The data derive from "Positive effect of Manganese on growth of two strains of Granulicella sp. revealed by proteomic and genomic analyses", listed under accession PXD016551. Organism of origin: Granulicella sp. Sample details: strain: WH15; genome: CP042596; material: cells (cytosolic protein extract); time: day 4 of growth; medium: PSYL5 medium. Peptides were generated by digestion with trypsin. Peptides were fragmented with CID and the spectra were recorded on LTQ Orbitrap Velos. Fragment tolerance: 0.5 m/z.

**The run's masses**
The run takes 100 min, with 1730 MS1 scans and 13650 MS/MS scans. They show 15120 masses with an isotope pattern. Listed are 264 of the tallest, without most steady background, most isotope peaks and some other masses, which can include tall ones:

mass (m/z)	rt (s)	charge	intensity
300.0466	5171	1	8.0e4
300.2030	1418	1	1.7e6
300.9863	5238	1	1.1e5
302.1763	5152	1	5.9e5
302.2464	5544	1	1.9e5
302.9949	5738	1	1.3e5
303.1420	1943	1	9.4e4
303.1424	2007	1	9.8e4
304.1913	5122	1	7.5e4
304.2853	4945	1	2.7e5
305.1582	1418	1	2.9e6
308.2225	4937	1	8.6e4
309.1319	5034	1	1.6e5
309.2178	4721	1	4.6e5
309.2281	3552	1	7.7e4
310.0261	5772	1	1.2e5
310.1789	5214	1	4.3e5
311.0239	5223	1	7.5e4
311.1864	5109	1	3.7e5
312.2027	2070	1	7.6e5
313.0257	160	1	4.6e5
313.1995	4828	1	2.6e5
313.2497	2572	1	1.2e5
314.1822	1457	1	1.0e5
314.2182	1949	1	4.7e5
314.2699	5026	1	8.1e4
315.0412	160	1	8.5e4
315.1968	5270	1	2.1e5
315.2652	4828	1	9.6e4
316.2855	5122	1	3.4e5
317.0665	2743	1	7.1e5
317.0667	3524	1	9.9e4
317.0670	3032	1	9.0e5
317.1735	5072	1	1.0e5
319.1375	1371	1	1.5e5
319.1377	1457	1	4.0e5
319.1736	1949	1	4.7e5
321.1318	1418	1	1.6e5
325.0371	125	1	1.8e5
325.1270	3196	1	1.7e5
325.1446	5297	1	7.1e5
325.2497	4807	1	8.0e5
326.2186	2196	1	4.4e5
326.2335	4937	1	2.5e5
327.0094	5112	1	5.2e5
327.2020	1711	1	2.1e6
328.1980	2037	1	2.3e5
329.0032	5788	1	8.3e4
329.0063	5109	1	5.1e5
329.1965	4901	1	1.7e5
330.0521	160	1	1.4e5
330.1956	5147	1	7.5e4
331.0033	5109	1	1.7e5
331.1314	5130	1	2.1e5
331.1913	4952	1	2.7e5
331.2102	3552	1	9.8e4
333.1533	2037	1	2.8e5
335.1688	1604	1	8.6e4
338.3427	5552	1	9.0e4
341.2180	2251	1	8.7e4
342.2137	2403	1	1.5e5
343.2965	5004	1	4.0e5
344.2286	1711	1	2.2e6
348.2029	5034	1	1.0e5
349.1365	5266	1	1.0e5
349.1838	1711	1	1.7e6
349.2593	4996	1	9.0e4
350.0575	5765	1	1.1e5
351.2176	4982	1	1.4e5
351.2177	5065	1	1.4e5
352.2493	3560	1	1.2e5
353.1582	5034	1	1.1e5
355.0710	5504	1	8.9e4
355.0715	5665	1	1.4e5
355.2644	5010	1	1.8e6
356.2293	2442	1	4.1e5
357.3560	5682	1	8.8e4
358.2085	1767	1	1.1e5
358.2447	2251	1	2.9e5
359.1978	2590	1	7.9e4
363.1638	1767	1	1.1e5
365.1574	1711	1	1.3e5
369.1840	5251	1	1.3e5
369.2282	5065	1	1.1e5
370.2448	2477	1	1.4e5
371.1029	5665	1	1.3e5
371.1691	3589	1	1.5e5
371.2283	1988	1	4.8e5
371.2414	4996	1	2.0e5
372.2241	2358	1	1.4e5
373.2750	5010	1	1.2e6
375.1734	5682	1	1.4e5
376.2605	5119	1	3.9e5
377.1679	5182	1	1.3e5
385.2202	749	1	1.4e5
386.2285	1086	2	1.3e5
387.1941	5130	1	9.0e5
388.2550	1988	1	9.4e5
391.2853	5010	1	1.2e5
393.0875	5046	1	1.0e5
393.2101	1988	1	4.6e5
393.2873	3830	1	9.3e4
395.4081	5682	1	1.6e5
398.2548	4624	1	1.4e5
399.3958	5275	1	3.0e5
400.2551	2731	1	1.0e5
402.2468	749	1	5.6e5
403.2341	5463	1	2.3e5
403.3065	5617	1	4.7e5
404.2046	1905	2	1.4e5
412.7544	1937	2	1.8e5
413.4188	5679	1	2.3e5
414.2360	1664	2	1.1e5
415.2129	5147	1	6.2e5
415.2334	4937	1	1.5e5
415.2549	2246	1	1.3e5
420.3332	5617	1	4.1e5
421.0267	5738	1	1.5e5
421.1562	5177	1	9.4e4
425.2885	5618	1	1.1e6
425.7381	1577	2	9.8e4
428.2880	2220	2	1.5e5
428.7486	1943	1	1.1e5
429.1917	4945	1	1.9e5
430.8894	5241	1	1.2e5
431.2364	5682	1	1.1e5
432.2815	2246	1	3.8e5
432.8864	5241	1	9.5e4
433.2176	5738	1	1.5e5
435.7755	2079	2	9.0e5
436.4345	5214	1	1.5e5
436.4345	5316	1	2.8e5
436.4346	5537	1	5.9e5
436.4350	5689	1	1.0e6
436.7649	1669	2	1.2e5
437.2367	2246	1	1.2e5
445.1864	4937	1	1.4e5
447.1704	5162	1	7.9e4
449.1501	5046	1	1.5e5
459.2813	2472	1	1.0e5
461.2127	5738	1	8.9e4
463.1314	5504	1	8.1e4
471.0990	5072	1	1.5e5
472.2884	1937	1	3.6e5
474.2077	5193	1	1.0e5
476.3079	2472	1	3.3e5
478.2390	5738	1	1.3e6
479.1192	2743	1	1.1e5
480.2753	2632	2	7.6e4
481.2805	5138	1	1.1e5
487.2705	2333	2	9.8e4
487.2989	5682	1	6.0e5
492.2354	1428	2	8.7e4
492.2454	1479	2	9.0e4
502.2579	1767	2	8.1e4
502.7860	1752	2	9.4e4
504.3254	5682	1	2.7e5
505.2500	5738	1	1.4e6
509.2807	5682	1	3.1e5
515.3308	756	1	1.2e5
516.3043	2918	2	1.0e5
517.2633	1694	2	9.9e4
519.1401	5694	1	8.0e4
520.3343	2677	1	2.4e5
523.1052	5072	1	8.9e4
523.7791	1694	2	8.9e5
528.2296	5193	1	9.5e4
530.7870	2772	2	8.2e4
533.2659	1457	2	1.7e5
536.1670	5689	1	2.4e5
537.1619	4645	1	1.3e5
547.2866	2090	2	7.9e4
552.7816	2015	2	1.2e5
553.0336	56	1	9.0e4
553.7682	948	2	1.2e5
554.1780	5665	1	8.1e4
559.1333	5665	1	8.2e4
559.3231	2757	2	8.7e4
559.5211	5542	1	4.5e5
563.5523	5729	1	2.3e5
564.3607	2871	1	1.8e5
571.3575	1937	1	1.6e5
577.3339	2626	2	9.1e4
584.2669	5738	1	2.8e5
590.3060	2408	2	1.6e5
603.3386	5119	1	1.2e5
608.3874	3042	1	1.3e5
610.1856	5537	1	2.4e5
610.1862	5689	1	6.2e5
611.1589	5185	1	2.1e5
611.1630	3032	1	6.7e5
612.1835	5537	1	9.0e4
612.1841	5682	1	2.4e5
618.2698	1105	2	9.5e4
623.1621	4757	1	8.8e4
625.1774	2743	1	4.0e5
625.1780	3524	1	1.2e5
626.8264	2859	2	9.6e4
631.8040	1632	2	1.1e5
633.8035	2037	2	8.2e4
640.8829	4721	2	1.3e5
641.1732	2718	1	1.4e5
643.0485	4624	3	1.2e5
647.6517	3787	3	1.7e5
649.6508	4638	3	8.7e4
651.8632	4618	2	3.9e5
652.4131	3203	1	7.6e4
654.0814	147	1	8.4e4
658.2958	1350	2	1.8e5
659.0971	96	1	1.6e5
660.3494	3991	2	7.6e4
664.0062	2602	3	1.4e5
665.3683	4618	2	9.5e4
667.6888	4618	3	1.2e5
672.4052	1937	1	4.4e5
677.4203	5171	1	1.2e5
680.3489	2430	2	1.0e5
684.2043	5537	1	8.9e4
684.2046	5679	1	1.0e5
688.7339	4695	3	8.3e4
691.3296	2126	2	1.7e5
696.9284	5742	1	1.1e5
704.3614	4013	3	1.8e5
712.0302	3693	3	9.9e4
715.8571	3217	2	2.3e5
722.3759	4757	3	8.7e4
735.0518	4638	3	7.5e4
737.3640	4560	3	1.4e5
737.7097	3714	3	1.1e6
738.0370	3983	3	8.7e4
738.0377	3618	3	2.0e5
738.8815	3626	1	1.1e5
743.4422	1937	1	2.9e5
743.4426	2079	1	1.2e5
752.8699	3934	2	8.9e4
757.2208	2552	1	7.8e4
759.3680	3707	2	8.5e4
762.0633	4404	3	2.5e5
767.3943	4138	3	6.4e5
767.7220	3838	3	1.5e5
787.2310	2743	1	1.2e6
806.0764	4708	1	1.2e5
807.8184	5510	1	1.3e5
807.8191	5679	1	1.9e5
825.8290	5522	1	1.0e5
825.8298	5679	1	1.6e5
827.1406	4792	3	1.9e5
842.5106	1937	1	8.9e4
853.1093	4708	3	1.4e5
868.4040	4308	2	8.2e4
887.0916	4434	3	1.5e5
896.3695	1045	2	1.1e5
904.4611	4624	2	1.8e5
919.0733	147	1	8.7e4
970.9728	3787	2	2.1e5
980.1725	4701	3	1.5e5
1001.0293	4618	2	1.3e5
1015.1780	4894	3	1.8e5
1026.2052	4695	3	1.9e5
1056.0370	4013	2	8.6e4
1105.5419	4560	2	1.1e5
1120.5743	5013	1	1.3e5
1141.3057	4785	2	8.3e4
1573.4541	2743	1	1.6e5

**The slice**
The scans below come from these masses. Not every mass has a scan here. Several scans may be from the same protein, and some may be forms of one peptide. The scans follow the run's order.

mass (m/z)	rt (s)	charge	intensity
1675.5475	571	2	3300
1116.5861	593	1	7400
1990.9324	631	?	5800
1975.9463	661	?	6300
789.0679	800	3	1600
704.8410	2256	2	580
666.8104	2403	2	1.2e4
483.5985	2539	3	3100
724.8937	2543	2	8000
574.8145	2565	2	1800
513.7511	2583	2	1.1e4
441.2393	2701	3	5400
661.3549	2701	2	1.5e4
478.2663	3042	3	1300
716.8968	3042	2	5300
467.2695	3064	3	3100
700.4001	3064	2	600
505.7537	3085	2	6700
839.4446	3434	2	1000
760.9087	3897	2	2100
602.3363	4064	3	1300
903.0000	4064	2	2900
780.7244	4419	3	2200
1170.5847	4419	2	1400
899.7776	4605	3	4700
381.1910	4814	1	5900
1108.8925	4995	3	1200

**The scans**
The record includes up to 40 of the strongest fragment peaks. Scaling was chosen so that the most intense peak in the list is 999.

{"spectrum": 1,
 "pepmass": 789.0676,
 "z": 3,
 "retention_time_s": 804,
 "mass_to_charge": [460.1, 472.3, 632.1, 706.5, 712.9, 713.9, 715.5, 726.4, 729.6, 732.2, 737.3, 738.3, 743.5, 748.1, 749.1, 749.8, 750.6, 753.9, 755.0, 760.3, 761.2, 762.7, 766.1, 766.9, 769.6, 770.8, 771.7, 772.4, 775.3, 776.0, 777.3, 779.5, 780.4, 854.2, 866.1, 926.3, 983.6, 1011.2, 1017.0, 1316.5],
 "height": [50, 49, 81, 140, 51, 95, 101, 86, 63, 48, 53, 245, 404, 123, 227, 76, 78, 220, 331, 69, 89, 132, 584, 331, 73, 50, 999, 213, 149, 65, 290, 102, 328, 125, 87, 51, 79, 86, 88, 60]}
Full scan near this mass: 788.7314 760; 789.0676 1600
Likeliest peptide: no reliable match

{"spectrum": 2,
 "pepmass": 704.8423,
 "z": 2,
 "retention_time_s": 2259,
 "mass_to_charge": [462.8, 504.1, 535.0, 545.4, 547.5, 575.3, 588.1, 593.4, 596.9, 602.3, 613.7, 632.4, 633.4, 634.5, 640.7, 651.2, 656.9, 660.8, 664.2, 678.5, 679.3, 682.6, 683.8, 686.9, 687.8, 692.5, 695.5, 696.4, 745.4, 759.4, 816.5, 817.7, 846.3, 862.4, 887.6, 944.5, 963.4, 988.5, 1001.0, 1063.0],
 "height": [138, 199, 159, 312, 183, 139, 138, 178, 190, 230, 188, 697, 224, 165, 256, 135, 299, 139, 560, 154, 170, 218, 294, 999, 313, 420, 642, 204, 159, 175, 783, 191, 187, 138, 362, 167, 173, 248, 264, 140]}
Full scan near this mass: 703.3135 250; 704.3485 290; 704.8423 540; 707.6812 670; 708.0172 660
Likeliest peptide: DTGM[+15.9949]TAAISVAAER
Match confidence: 0.99
Source protein: Threonine synthase (HDF16_004733, A0A7W7ZI66, Granulicella aggregans)
Fragment assignments: 504.1 -> b5-H2O, 545.4 -> y5, 575.3 -> b6-H2O, 593.4 -> b6, 596.9 -> y12++, 632.4 -> y6, 633.4 -> y6 M+1, 664.2 -> b7, 695.5 -> precursor-H2O++, 745.4 -> y7, 759.4 -> b8-H2O, 816.5 -> y8, 817.7 -> y8 M+1, 846.3 -> b9-H2O, 887.6 -> y9, 963.4 -> b10, 988.5 -> y10

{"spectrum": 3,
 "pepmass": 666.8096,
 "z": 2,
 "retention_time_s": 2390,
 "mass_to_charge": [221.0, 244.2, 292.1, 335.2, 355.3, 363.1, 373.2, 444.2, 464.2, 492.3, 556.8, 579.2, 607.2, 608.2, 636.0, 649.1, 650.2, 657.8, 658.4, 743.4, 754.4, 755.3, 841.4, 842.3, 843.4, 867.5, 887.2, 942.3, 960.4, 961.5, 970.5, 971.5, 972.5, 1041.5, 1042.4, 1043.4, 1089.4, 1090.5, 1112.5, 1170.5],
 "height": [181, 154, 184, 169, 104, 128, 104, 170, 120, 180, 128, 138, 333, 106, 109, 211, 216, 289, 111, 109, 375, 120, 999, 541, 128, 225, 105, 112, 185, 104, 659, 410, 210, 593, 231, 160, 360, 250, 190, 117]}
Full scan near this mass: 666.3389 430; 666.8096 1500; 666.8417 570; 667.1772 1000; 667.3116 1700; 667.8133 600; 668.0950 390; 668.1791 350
Likeliest peptide: no reliable match

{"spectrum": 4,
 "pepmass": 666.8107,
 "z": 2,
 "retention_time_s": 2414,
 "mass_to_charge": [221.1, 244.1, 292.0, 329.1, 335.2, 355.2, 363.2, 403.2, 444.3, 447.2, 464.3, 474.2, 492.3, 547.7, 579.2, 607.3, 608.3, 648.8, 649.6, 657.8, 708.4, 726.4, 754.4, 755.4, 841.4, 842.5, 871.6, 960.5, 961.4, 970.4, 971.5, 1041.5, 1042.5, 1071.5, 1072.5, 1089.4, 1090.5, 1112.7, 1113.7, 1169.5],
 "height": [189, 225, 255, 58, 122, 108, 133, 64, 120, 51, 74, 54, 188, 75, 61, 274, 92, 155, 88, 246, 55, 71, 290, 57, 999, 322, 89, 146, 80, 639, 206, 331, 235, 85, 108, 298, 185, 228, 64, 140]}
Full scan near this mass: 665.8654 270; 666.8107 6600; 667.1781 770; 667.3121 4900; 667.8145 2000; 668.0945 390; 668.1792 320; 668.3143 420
Likeliest peptide: not identified

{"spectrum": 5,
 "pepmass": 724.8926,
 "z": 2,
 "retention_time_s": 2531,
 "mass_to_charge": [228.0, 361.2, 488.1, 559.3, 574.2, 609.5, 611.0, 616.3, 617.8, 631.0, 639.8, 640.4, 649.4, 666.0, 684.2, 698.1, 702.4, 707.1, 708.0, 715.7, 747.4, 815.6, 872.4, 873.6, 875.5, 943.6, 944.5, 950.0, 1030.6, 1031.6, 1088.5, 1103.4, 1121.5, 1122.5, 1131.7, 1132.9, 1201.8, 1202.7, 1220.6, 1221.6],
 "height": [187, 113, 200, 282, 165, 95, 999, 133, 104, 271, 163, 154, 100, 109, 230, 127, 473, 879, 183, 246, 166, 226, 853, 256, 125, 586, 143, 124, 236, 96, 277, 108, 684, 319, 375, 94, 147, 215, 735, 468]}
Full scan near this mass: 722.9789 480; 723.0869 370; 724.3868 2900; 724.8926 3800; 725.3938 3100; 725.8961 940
Likeliest peptide: AVM[+15.9949]TSAGIQNVLTK
Match confidence: 0.99
Source protein: Small ribosomal subunit protein uS5 (rpsE, A0A7W7ZA19, Granulicella aggregans)
Fragment assignments: 361.2 -> y3, 559.3 -> b6-H2O, 574.2 -> y5, 616.3 -> b7-H2O, 631.0 -> y12-H2O++, 639.8 -> y12++, 702.4 -> y6, 747.4 -> b8, 815.6 -> y7, 872.4 -> y8, 873.6 -> y8 M+1, 875.5 -> b9, 943.6 -> y9, 944.5 -> y9 M+1, 1030.6 -> y10, 1031.6 -> y10 M+1, 1088.5 -> b11, 1131.7 -> y11, 1132.9 -> y11 M+1, 1201.8 -> b12

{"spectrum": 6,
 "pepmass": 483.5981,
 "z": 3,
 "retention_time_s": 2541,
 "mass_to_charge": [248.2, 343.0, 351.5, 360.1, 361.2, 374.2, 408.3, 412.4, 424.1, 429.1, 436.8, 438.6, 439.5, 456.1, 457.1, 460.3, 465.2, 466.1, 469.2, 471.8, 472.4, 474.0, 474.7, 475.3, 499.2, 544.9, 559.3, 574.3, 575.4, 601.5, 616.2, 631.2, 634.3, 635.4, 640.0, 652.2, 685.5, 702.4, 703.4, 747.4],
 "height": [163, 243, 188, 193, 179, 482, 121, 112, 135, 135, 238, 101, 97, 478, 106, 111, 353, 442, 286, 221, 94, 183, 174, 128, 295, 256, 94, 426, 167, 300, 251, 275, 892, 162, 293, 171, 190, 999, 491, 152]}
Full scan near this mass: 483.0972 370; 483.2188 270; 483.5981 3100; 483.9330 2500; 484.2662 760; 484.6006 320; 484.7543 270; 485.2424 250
The same neutral mass as scan 5, at another charge and at about the same time. The peaks in common include scan 5's b8, y5, y6 and y12++.
Likeliest peptide: AVM[+15.9949]TSAGIQNVLTK
Match confidence: 0.99
Source protein: Small ribosomal subunit protein uS5 (rpsE, A0A7W7ZA19, Granulicella aggregans)
Fragment assignments: 248.2 -> y2, 374.2 -> b8++, 408.3 -> y7++, 436.8 -> y8++, 460.3 -> y4, 472.4 -> y9++, 544.9 -> b11++, 559.3 -> b6-H2O, 574.3 -> y5, 575.4 -> y5 M+1, 601.5 -> b12++, 634.3 -> b7, 635.4 -> b7 M+1, 640.0 -> y12++, 652.2 -> b13++, 702.4 -> y6, 703.4 -> y6 M+1, 747.4 -> b8

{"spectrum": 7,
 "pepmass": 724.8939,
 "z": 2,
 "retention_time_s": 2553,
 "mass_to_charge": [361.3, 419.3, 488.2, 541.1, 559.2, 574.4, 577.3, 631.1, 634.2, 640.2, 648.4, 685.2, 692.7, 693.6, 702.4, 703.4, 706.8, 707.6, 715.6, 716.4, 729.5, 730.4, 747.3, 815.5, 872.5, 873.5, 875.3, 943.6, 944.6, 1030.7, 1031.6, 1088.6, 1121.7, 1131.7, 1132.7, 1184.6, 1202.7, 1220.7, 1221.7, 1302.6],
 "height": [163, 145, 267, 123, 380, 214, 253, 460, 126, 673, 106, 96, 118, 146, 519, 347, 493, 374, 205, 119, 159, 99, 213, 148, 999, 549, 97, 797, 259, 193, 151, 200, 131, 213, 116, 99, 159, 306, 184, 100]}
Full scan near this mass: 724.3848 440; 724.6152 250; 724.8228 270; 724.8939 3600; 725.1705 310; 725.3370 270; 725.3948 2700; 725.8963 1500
Same neutral mass as scan 6, at another charge and at about the same time. The peaks in common include that scan's b7, b8, y5, y6 and y12++.
Likeliest peptide: AVM[+15.9949]TSAGIQNVLTK
Match confidence: 0.99
Source protein: Small ribosomal subunit protein uS5 (rpsE, A0A7W7ZA19, Granulicella aggregans)
Fragment assignments: 361.3 -> y3, 419.3 -> b4, 488.2 -> b5-H2O, 559.2 -> b6-H2O, 574.4 -> y5, 577.3 -> b6, 631.1 -> y12-H2O++, 634.2 -> b7, 640.2 -> y12++, 702.4 -> y6, 729.5 -> b8-H2O, 747.3 -> b8, 815.5 -> y7, 872.5 -> y8, 873.5 -> y8 M+1, 875.3 -> b9, 943.6 -> y9, 944.6 -> y9 M+1, 1030.7 -> y10, 1031.6 -> y10 M+1, 1088.6 -> b11, 1131.7 -> y11, 1132.7 -> y11 M+1, 1184.6 -> b12-NH3, 1302.6 -> b13

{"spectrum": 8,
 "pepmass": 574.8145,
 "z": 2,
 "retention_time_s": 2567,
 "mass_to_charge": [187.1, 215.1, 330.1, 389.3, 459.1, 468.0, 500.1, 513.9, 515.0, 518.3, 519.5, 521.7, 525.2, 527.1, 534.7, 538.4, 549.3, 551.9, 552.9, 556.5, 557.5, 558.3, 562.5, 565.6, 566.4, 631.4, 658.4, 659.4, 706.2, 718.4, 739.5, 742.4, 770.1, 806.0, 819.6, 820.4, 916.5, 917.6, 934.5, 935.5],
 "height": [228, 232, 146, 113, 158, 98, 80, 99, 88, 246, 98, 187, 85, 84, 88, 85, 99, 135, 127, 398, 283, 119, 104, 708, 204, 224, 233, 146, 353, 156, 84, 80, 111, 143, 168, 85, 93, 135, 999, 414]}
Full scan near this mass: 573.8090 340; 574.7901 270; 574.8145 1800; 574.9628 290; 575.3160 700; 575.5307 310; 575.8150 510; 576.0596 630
Likeliest peptide: TLDTSIETIR
Match confidence: 0.99
Source protein: Protein translocase subunit SecD (secD, A0A4Q0T4Q8, Granulicella sibirica)
Fragment assignments: 187.1 -> a2, 215.1 -> b2, 330.1 -> b3, 389.3 -> y3, 468.0 -> y8++, 518.3 -> y4 or b5, 565.6 -> precursor-H2O++, 631.4 -> y5, 718.4 -> y6, 742.4 -> b7-H2O, 819.6 -> y7, 820.4 -> y7 M+1, 916.5 -> y8-H2O, 934.5 -> y8, 935.5 -> y8 M+1

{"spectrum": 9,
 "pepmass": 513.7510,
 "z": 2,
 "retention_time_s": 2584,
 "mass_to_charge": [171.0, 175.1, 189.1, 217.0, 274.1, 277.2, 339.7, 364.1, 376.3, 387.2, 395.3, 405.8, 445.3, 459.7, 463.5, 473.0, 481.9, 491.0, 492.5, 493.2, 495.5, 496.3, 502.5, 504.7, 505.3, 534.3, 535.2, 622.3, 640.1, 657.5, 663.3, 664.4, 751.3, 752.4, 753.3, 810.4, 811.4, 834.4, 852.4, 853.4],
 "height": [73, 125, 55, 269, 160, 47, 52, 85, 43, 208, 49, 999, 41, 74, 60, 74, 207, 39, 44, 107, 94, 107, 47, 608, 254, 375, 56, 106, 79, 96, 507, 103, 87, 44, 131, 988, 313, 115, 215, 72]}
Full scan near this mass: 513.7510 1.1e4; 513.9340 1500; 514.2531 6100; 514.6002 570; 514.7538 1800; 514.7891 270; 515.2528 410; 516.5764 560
Likeliest peptide: TDFEM[+15.9949]IVR
Match confidence: 0.99
Source protein: NADH-quinone oxidoreductase subunit G (HDF16_003650, A0A7W7ZFL4, Granulicella aggregans)
Fragment assignments: 175.1 -> y1, 189.1 -> a2, 217.0 -> b2, 274.1 -> y2, 364.1 -> b3, 387.2 -> y3, 405.8 -> y6++, 493.2 -> b4, 504.7 -> precursor-H2O++, 534.3 -> y4, 535.2 -> y4 M+1, 622.3 -> b5-H2O, 640.1 -> b5, 663.3 -> y5, 664.4 -> y5 M+1, 753.3 -> b6, 810.4 -> y6, 811.4 -> y6 M+1, 834.4 -> b7-H2O, 852.4 -> b7, 853.4 -> b7 M+1

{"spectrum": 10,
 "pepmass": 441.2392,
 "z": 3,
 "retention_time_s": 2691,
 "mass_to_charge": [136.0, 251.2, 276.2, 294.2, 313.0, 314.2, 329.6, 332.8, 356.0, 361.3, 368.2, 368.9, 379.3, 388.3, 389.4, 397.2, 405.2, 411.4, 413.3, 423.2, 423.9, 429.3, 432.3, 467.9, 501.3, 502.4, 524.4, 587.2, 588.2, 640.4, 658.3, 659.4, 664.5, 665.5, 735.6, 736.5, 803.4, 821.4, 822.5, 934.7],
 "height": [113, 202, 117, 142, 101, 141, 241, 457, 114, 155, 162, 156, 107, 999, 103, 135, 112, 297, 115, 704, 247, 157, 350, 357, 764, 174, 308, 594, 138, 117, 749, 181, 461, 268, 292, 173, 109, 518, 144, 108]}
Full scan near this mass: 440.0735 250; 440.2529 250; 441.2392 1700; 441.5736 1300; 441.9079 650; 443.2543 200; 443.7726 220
Likeliest peptide: LTNEEAYLLQK
Match confidence: 0.50
Could also be: ITNEEAYLLQK (0.50)
Leucine and isoleucine cannot be told apart here.
Source protein: NADH-quinone oxidoreductase subunit G (HDF16_003650, A0A7W7ZFL4, Granulicella aggregans)
Fragment assignments for the first candidate: 136.0 -> Y immonium, 251.2 -> y4++, 294.2 -> b5++, 329.6 -> b6++, 332.8 -> y5++, 368.2 -> y6++, 388.3 -> y3, 389.4 -> y3 M+1, 411.4 -> b7++, 467.9 -> b8++, 501.3 -> y4, 502.4 -> y4 M+1, 524.4 -> b9++, 587.2 -> b5, 588.2 -> b5 M+1, 658.3 -> b6, 659.4 -> b6 M+1, 664.5 -> y5, 735.6 -> y6, 736.5 -> y6 M+1, 821.4 -> b7, 822.5 -> b7 M+1

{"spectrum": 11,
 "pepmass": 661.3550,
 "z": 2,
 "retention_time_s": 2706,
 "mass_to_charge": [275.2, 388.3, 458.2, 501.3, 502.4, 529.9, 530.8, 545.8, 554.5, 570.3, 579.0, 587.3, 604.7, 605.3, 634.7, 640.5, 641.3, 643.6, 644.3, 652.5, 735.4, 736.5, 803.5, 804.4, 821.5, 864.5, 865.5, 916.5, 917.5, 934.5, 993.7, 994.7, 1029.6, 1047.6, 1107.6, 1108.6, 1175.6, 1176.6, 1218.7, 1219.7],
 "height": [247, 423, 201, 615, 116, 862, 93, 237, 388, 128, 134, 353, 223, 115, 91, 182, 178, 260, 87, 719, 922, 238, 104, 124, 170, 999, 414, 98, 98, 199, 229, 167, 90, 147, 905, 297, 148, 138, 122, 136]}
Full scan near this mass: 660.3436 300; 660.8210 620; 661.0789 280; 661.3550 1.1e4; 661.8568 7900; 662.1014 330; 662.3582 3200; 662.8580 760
Likeliest peptide: LTNEEAYLLQK
Match confidence: 0.50
Could also be: ITNEEAYLLQK (0.50)
Leucine and isoleucine cannot be told apart here.
Source protein: NADH-quinone oxidoreductase subunit G (HDF16_003650, A0A7W7ZFL4, Granulicella aggregans)
Fragment assignments for the first candidate: 275.2 -> y2, 388.3 -> y3, 458.2 -> b4, 501.3 -> y4, 502.4 -> y4 M+1, 554.5 -> y9++, 570.3 -> b5-NH3, 587.3 -> b5, 652.5 -> precursor-H2O++, 735.4 -> y6, 736.5 -> y6 M+1, 804.4 -> b7-NH3, 821.5 -> b7, 864.5 -> y7, 865.5 -> y7 M+1, 916.5 -> b8-H2O, 934.5 -> b8, 993.7 -> y8, 994.7 -> y8 M+1, 1029.6 -> b9-H2O, 1047.6 -> b9, 1107.6 -> y9, 1108.6 -> y9 M+1, 1175.6 -> b10, 1176.6 -> b10 M+1

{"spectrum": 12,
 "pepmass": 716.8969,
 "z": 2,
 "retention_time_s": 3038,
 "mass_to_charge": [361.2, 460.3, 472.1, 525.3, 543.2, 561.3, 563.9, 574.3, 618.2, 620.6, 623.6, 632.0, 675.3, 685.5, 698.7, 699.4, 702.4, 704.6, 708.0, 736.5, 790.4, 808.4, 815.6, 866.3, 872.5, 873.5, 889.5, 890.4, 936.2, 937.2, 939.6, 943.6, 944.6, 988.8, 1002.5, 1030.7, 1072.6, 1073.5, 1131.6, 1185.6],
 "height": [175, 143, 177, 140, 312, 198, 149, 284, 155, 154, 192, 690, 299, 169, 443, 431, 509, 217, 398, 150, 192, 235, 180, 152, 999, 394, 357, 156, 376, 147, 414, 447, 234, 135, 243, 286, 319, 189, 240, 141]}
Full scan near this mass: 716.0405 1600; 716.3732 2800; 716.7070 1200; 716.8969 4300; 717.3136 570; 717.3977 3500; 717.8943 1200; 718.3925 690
Against scan 5, this peptide measures about 15.99 Da lighter. The peaks in common include scan 5's y3, y5, y6, y7, y8, y9, y10 and y11. Shifted by that mass, divided by the ion's charge: scan 5's b11 to 1072.6, b12 to 1185.6, y12++ to 632.0.
Likeliest peptide: AVMTSAGIQNVLTK
Match confidence: 0.99
Source protein: Small ribosomal subunit protein uS5 (rpsE, A0A7W7ZA19, Granulicella aggregans)
Fragment assignments: 361.2 -> y3, 460.3 -> y4, 561.3 -> b6, 574.3 -> y5, 618.2 -> b7, 632.0 -> y12++, 685.5 -> y6-NH3, 702.4 -> y6, 708.0 -> precursor-H2O++, 815.6 -> y7, 872.5 -> y8, 873.5 -> y8 M+1, 943.6 -> y9, 944.6 -> y9 M+1, 1030.7 -> y10, 1072.6 -> b11, 1073.5 -> b11 M+1, 1131.6 -> y11, 1185.6 -> b12

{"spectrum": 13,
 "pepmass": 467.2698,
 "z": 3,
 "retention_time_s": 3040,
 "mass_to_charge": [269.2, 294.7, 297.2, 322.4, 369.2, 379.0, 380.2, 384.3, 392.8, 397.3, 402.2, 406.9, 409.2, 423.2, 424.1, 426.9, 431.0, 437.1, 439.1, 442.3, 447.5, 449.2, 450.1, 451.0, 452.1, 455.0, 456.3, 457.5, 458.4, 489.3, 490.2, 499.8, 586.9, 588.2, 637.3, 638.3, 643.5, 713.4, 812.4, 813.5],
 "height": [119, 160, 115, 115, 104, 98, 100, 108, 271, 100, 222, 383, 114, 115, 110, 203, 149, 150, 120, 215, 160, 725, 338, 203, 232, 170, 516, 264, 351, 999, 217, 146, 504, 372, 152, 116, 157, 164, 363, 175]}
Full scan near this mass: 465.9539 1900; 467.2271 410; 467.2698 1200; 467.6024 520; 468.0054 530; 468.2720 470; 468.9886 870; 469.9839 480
Likeliest peptide: LNLKDEVVSINR
Match confidence: 0.99
Source protein: Small ribosomal subunit protein uS5 (rpsE, A0A7W7ZA19, Granulicella aggregans)
Fragment assignments: 294.7 -> y5++, 402.2 -> y3, 406.9 -> b7++, 409.2 -> y7++, 456.3 -> b8++, 489.3 -> y4, 490.2 -> y4 M+1, 499.8 -> b9++, 586.9 -> y10++, 588.2 -> y5, 713.4 -> b6, 812.4 -> b7, 813.5 -> b7 M+1

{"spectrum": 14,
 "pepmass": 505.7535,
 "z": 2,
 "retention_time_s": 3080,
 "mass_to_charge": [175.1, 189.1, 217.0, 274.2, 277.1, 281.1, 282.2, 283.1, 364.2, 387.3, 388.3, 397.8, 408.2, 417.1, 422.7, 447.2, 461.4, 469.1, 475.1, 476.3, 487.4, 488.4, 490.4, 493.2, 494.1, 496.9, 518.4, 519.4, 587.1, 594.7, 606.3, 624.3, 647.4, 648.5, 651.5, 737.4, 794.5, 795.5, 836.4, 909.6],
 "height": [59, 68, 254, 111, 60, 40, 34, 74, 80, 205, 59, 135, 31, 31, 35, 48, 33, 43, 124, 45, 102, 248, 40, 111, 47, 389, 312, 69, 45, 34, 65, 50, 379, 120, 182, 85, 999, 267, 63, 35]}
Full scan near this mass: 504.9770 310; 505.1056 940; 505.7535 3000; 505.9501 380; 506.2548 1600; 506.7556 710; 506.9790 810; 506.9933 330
Against scan 9, the neutral mass is about 16.00 Da lighter. Shared peaks include scan 9's b2, b3, b4, y1, y2 and y3. Moved by the same mass: scan 9's b5 to 624.3, b6 to 737.4, b7 to 836.4, y4 to 518.4, y5 to 647.4.
Likeliest peptide: TDFEMIVR
Match confidence: 0.99
Source protein: NADH-quinone oxidoreductase subunit G (HDF16_003650, A0A7W7ZFL4, Granulicella aggregans)
Fragment assignments: 175.1 -> y1, 189.1 -> a2, 217.0 -> b2, 274.2 -> y2, 364.2 -> b3, 387.3 -> y3, 388.3 -> y3 M+1, 397.8 -> y6++, 475.1 -> b4-H2O, 476.3 -> b4-H2O M+1, 493.2 -> b4, 494.1 -> b4 M+1, 496.9 -> precursor-H2O++, 518.4 -> y4, 519.4 -> y4 M+1, 606.3 -> b5-H2O, 624.3 -> b5, 647.4 -> y5, 648.5 -> y5 M+1, 737.4 -> b6, 794.5 -> y6, 795.5 -> y6 M+1, 836.4 -> b7, 909.6 -> y7

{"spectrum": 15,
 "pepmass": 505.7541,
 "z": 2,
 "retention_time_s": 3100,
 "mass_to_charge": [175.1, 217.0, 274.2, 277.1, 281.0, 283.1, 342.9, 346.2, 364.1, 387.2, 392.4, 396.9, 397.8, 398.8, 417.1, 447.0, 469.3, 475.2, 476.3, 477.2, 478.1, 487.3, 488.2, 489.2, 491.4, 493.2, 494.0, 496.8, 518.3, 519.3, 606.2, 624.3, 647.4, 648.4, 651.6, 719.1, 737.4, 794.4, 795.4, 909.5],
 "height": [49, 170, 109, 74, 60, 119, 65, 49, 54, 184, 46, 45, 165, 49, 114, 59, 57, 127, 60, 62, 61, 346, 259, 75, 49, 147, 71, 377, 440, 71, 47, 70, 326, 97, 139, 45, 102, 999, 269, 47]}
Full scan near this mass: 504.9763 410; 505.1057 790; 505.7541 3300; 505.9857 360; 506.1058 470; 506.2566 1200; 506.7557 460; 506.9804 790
Same precursor as scan 14 and at about the same time. Recurring here: scan 14's y1, y2, y3, y4, y5, y6, y6++ and y7.
Likeliest peptide: TDFEMIVR
Match confidence: 0.99
Source protein: NADH-quinone oxidoreductase subunit G (HDF16_003650, A0A7W7ZFL4, Granulicella aggregans)
Fragment assignments: 175.1 -> y1, 217.0 -> b2, 274.2 -> y2, 346.2 -> b3-H2O, 364.1 -> b3, 387.2 -> y3, 397.8 -> y6++, 475.2 -> b4-H2O, 493.2 -> b4, 496.8 -> precursor-H2O++, 518.3 -> y4, 519.3 -> y4 M+1, 606.2 -> b5-H2O, 624.3 -> b5, 647.4 -> y5, 648.4 -> y5 M+1, 737.4 -> b6, 794.4 -> y6, 795.4 -> y6 M+1, 909.5 -> y7

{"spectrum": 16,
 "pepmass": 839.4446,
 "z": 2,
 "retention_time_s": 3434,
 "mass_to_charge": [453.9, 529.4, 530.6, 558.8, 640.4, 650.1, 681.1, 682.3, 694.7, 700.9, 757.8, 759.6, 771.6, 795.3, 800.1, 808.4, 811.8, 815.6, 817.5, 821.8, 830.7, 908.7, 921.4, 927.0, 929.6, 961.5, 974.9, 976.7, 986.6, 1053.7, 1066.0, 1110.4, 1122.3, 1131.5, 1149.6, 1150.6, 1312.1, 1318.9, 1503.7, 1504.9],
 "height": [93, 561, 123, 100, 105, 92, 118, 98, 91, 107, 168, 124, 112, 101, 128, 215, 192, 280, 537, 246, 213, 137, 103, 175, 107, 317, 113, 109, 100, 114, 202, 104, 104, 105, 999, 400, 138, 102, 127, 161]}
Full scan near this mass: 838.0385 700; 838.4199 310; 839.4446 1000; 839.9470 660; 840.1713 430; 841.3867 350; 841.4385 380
Likeliest peptide: not identified

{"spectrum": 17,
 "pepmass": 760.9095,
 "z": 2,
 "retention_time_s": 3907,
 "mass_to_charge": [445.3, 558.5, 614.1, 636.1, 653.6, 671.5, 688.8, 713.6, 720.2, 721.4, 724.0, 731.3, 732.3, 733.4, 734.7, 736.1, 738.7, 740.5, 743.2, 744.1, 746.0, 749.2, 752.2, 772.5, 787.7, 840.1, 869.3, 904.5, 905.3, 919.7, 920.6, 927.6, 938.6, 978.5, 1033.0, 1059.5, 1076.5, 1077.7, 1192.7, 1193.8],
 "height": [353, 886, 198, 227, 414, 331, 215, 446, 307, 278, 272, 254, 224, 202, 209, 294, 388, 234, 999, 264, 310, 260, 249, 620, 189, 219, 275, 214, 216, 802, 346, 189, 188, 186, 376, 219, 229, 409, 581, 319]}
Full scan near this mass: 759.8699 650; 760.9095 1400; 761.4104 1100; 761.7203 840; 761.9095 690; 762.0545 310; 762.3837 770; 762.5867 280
Likeliest peptide: none found

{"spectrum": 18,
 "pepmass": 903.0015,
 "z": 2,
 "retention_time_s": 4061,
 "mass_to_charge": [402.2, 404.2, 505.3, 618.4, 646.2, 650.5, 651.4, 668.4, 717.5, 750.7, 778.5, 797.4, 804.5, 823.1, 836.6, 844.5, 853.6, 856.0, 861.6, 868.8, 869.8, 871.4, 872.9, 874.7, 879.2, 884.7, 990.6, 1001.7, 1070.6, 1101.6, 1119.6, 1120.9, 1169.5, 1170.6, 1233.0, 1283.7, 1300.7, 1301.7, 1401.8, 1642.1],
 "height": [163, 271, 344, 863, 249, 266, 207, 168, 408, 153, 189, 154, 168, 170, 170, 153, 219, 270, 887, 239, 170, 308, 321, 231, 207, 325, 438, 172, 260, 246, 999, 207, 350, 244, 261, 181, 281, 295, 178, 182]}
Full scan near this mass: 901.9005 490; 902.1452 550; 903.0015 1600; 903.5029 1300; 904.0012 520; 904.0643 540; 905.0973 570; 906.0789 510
Likeliest peptide: AVTLSTLEEGSVLTGTVK
Match confidence: 0.99
Source protein: Small ribosomal subunit protein bS1 (GRAN_1974, A0A4V1L6B3, Granulicella sibirica)
Fragment assignments: 404.2 -> y4, 505.3 -> y5, 618.4 -> y6, 668.4 -> b7-H2O, 717.5 -> y7, 797.4 -> b8-H2O, 804.5 -> y8, 844.5 -> y9-NH3, 861.6 -> y9, 990.6 -> y10, 1001.7 -> b10, 1070.6 -> b11-H2O, 1101.6 -> y11-H2O, 1119.6 -> y11, 1300.7 -> b13, 1401.8 -> b14

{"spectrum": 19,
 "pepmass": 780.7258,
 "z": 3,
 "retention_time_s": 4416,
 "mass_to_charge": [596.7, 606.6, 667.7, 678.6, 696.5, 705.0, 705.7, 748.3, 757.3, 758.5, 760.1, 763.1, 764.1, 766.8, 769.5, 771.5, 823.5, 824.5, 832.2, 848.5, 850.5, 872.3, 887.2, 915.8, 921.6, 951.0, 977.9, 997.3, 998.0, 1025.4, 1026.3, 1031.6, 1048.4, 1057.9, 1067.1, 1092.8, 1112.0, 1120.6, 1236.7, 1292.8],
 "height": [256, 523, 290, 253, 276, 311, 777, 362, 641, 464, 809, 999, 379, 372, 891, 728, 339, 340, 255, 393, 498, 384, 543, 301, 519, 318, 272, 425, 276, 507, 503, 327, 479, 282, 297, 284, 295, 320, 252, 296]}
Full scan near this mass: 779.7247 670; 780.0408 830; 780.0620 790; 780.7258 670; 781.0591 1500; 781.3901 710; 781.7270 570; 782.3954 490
Likeliest peptide: NM[+15.9949]SFAALVVVGDPGE[+14.0157]GVVGYGSGK
Match confidence: 0.30
Could also be: NM[+15.9949]SFAALVVVGD[+14.0157]PGEGVVGYGSGK (0.05)
Localization is not certain.
Source protein: a variant or close relative of Small ribosomal subunit protein uS5 (rpsE, A0A7W7ZA19, Granulicella aggregans), if the peptide is right
Fragment assignments for the first candidate: 696.5 -> y15++, 823.5 -> y9, 850.5 -> b8, 887.2 -> b18++, 915.8 -> b19++, 997.3 -> b20++, 1120.6 -> y12, 1292.8 -> y14

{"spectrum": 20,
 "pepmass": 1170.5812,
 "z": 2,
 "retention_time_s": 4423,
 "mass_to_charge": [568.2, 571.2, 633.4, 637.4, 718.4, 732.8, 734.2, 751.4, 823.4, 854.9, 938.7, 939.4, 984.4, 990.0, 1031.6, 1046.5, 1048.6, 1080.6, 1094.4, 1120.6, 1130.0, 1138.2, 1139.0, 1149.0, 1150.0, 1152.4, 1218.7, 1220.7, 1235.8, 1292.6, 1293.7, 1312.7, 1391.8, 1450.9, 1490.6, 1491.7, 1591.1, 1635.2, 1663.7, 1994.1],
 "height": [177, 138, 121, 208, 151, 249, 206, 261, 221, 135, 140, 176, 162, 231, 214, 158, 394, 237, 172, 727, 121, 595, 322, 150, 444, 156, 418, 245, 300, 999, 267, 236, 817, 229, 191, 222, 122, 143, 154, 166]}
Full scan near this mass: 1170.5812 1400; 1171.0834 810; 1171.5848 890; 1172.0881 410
Likeliest peptide: NM[+15.9949]SFAALVVVGDPGE[+14.0157]GVVGYGSGK
Match confidence: 0.40
Source protein: a variant or close relative of Small ribosomal subunit protein uS5 (rpsE, A0A7W7ZA19, Granulicella aggregans), if the peptide is right
Fragment assignments: 568.2 -> y6, 734.2 -> b7-NH3, 751.4 -> b7, 823.4 -> y9, 1031.6 -> b10-NH3, 1048.6 -> b10, 1120.6 -> y12, 1218.7 -> y13-NH3, 1220.7 -> b12, 1235.8 -> y13, 1292.6 -> y14, 1293.7 -> y14 M+1, 1391.8 -> y15, 1490.6 -> y16, 1491.7 -> y16 M+1

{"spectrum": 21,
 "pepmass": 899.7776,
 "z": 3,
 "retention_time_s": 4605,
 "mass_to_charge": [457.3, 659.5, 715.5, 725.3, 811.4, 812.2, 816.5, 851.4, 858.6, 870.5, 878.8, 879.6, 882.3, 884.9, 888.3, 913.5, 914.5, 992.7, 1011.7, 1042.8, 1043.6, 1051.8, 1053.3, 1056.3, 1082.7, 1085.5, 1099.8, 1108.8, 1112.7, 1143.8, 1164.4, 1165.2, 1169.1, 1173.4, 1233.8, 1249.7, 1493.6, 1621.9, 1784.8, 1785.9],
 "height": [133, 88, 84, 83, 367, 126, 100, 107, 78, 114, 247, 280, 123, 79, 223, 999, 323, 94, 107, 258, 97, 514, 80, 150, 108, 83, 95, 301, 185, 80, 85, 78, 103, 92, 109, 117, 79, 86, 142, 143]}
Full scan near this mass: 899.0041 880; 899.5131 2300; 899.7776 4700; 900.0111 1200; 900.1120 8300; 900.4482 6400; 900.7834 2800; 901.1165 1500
Likeliest peptide: [-17.0265]-QLQENPWEQLEDKYPTGAIIEGR
Match confidence: 0.99
Source protein: Small ribosomal subunit protein bS1 (GRAN_1974, A0A4V1L6B3, Granulicella sibirica)
Fragment assignments: 457.3 -> y4-NH3 or y9++, 715.5 -> y7, 725.3 -> y13++, 811.4 -> b13++, 816.5 -> y8, 851.4 -> a7, 913.5 -> y9, 914.5 -> y9 M+1, 1011.7 -> b17-H2O++, 1042.8 -> y18-H2O++, 1051.8 -> y18++, 1056.3 -> b18++, 1099.8 -> y19-H2O++, 1108.8 -> y19++, 1112.7 -> b19++, 1164.4 -> y20-H2O++, 1169.1 -> b20++, 1173.4 -> y20++, 1233.8 -> b21++, 1249.7 -> b10, 1493.6 -> b12, 1621.9 -> b13, 1784.8 -> b14, 1785.9 -> b14 M+1

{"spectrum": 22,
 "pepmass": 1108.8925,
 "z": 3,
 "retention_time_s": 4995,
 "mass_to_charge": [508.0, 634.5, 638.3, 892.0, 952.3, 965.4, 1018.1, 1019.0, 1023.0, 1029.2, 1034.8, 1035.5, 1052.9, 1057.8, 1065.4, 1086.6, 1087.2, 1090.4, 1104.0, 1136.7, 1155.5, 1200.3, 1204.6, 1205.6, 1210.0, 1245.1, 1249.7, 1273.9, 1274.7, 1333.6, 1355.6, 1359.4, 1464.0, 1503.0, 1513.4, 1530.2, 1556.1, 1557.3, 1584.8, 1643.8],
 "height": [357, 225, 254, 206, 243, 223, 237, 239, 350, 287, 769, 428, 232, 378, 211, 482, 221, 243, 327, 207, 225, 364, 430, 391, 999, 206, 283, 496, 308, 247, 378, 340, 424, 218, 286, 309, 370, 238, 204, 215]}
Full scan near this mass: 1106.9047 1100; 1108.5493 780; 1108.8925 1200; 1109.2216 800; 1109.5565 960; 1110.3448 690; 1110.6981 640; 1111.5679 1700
Likeliest peptide: VLSVTDYGAFVELEQGIEGLVHVSEMTWSK isolated at M+1
Match confidence: 0.90
Source protein: Small ribosomal subunit protein bS1 (GRAN_1974, A0A4V1L6B3, Granulicella sibirica)
Fragment assignments: 638.3 -> y17-H2O+++ or y17-NH3+++, 892.0 -> y16-H2O++, 965.4 -> y17++, 1035.5 -> b10-H2O, 1086.6 -> y19++, 1210.0 -> y21++, 1245.1 -> y22++, 1273.9 -> y23++, 1355.6 -> y24++, 1556.1 -> y28++

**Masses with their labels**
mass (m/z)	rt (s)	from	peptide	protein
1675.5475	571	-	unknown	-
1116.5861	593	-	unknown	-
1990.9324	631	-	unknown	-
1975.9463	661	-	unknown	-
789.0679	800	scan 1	unknown	-
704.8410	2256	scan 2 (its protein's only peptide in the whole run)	DTGM[+15.9949]TAAISVAAER	Threonine synthase (A0A7W7ZI66) (rests on one peptide)
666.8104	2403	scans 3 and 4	unknown	-
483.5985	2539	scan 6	AVM[+15.9949]TSAGIQNVLTK	rpsE
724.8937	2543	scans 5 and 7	AVM[+15.9949]TSAGIQNVLTK	rpsE
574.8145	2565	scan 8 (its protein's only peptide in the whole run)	TLDTSIETIR	secD (rests on one peptide)
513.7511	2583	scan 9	TDFEM[+15.9949]IVR	NADH-quinone oxidoreductase subunit G (A0A7W7ZFL4)
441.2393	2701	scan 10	LTNEEAYLLQK (I or L uncertain)	NADH-quinone oxidoreductase subunit G (A0A7W7ZFL4)
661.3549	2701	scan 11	LTNEEAYLLQK (I or L uncertain)	NADH-quinone oxidoreductase subunit G (A0A7W7ZFL4)
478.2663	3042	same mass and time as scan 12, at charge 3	AVMTSAGIQNVLTK	rpsE
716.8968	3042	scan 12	AVMTSAGIQNVLTK	rpsE
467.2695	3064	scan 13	LNLKDEVVSINR	rpsE
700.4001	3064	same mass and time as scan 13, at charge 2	LNLKDEVVSINR	rpsE
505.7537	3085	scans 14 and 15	TDFEMIVR	NADH-quinone oxidoreductase subunit G (A0A7W7ZFL4)
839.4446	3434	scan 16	unknown	-
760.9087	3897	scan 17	unknown	-
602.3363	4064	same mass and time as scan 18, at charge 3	AVTLSTLEEGSVLTGTVK	Small ribosomal subunit protein bS1 (A0A4V1L6B3)
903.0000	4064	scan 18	AVTLSTLEEGSVLTGTVK	Small ribosomal subunit protein bS1 (A0A4V1L6B3)
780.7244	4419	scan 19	NM[+15.9949]SFAALVVVGDPGE[+14.0157]GVVGYGSGK (only a guess)	a variant or close relative of rpsE, if the peptide is right
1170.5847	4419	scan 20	NM[+15.9949]SFAALVVVGDPGE[+14.0157]GVVGYGSGK (only a guess)	a variant or close relative of rpsE, if the peptide is right
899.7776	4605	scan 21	[-17.0265]-QLQENPWEQLEDKYPTGAIIEGR	Small ribosomal subunit protein bS1 (A0A4V1L6B3)
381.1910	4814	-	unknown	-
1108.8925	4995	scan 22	VLSVTDYGAFVELEQGIEGLVHVSEMTWSK isolated at M+1	Small ribosomal subunit protein bS1 (A0A4V1L6B3)

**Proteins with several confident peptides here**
- Scans 5, 6, 7, 12 and 13: 2 peptides of Small ribosomal subunit protein uS5 (rpsE, A0A7W7ZA19, Granulicella aggregans). These scans cover residues 13-24 and 118-131 of its 169 residues. Scans 19 and 20 may belong here too.
- Scans 9, 10, 11, 14 and 15: 2 peptides of NADH-quinone oxidoreductase subunit G (HDF16_003650, A0A7W7ZFL4, Granulicella aggregans). These scans cover residues 335-345 and 649-656 of its 798 residues.
- Scans 18, 21 and 22: 3 peptides of Small ribosomal subunit protein bS1 (GRAN_1974, A0A4V1L6B3, Granulicella sibirica). These scans cover residues 270-287, 371-400 and 435-457 of its 658 residues.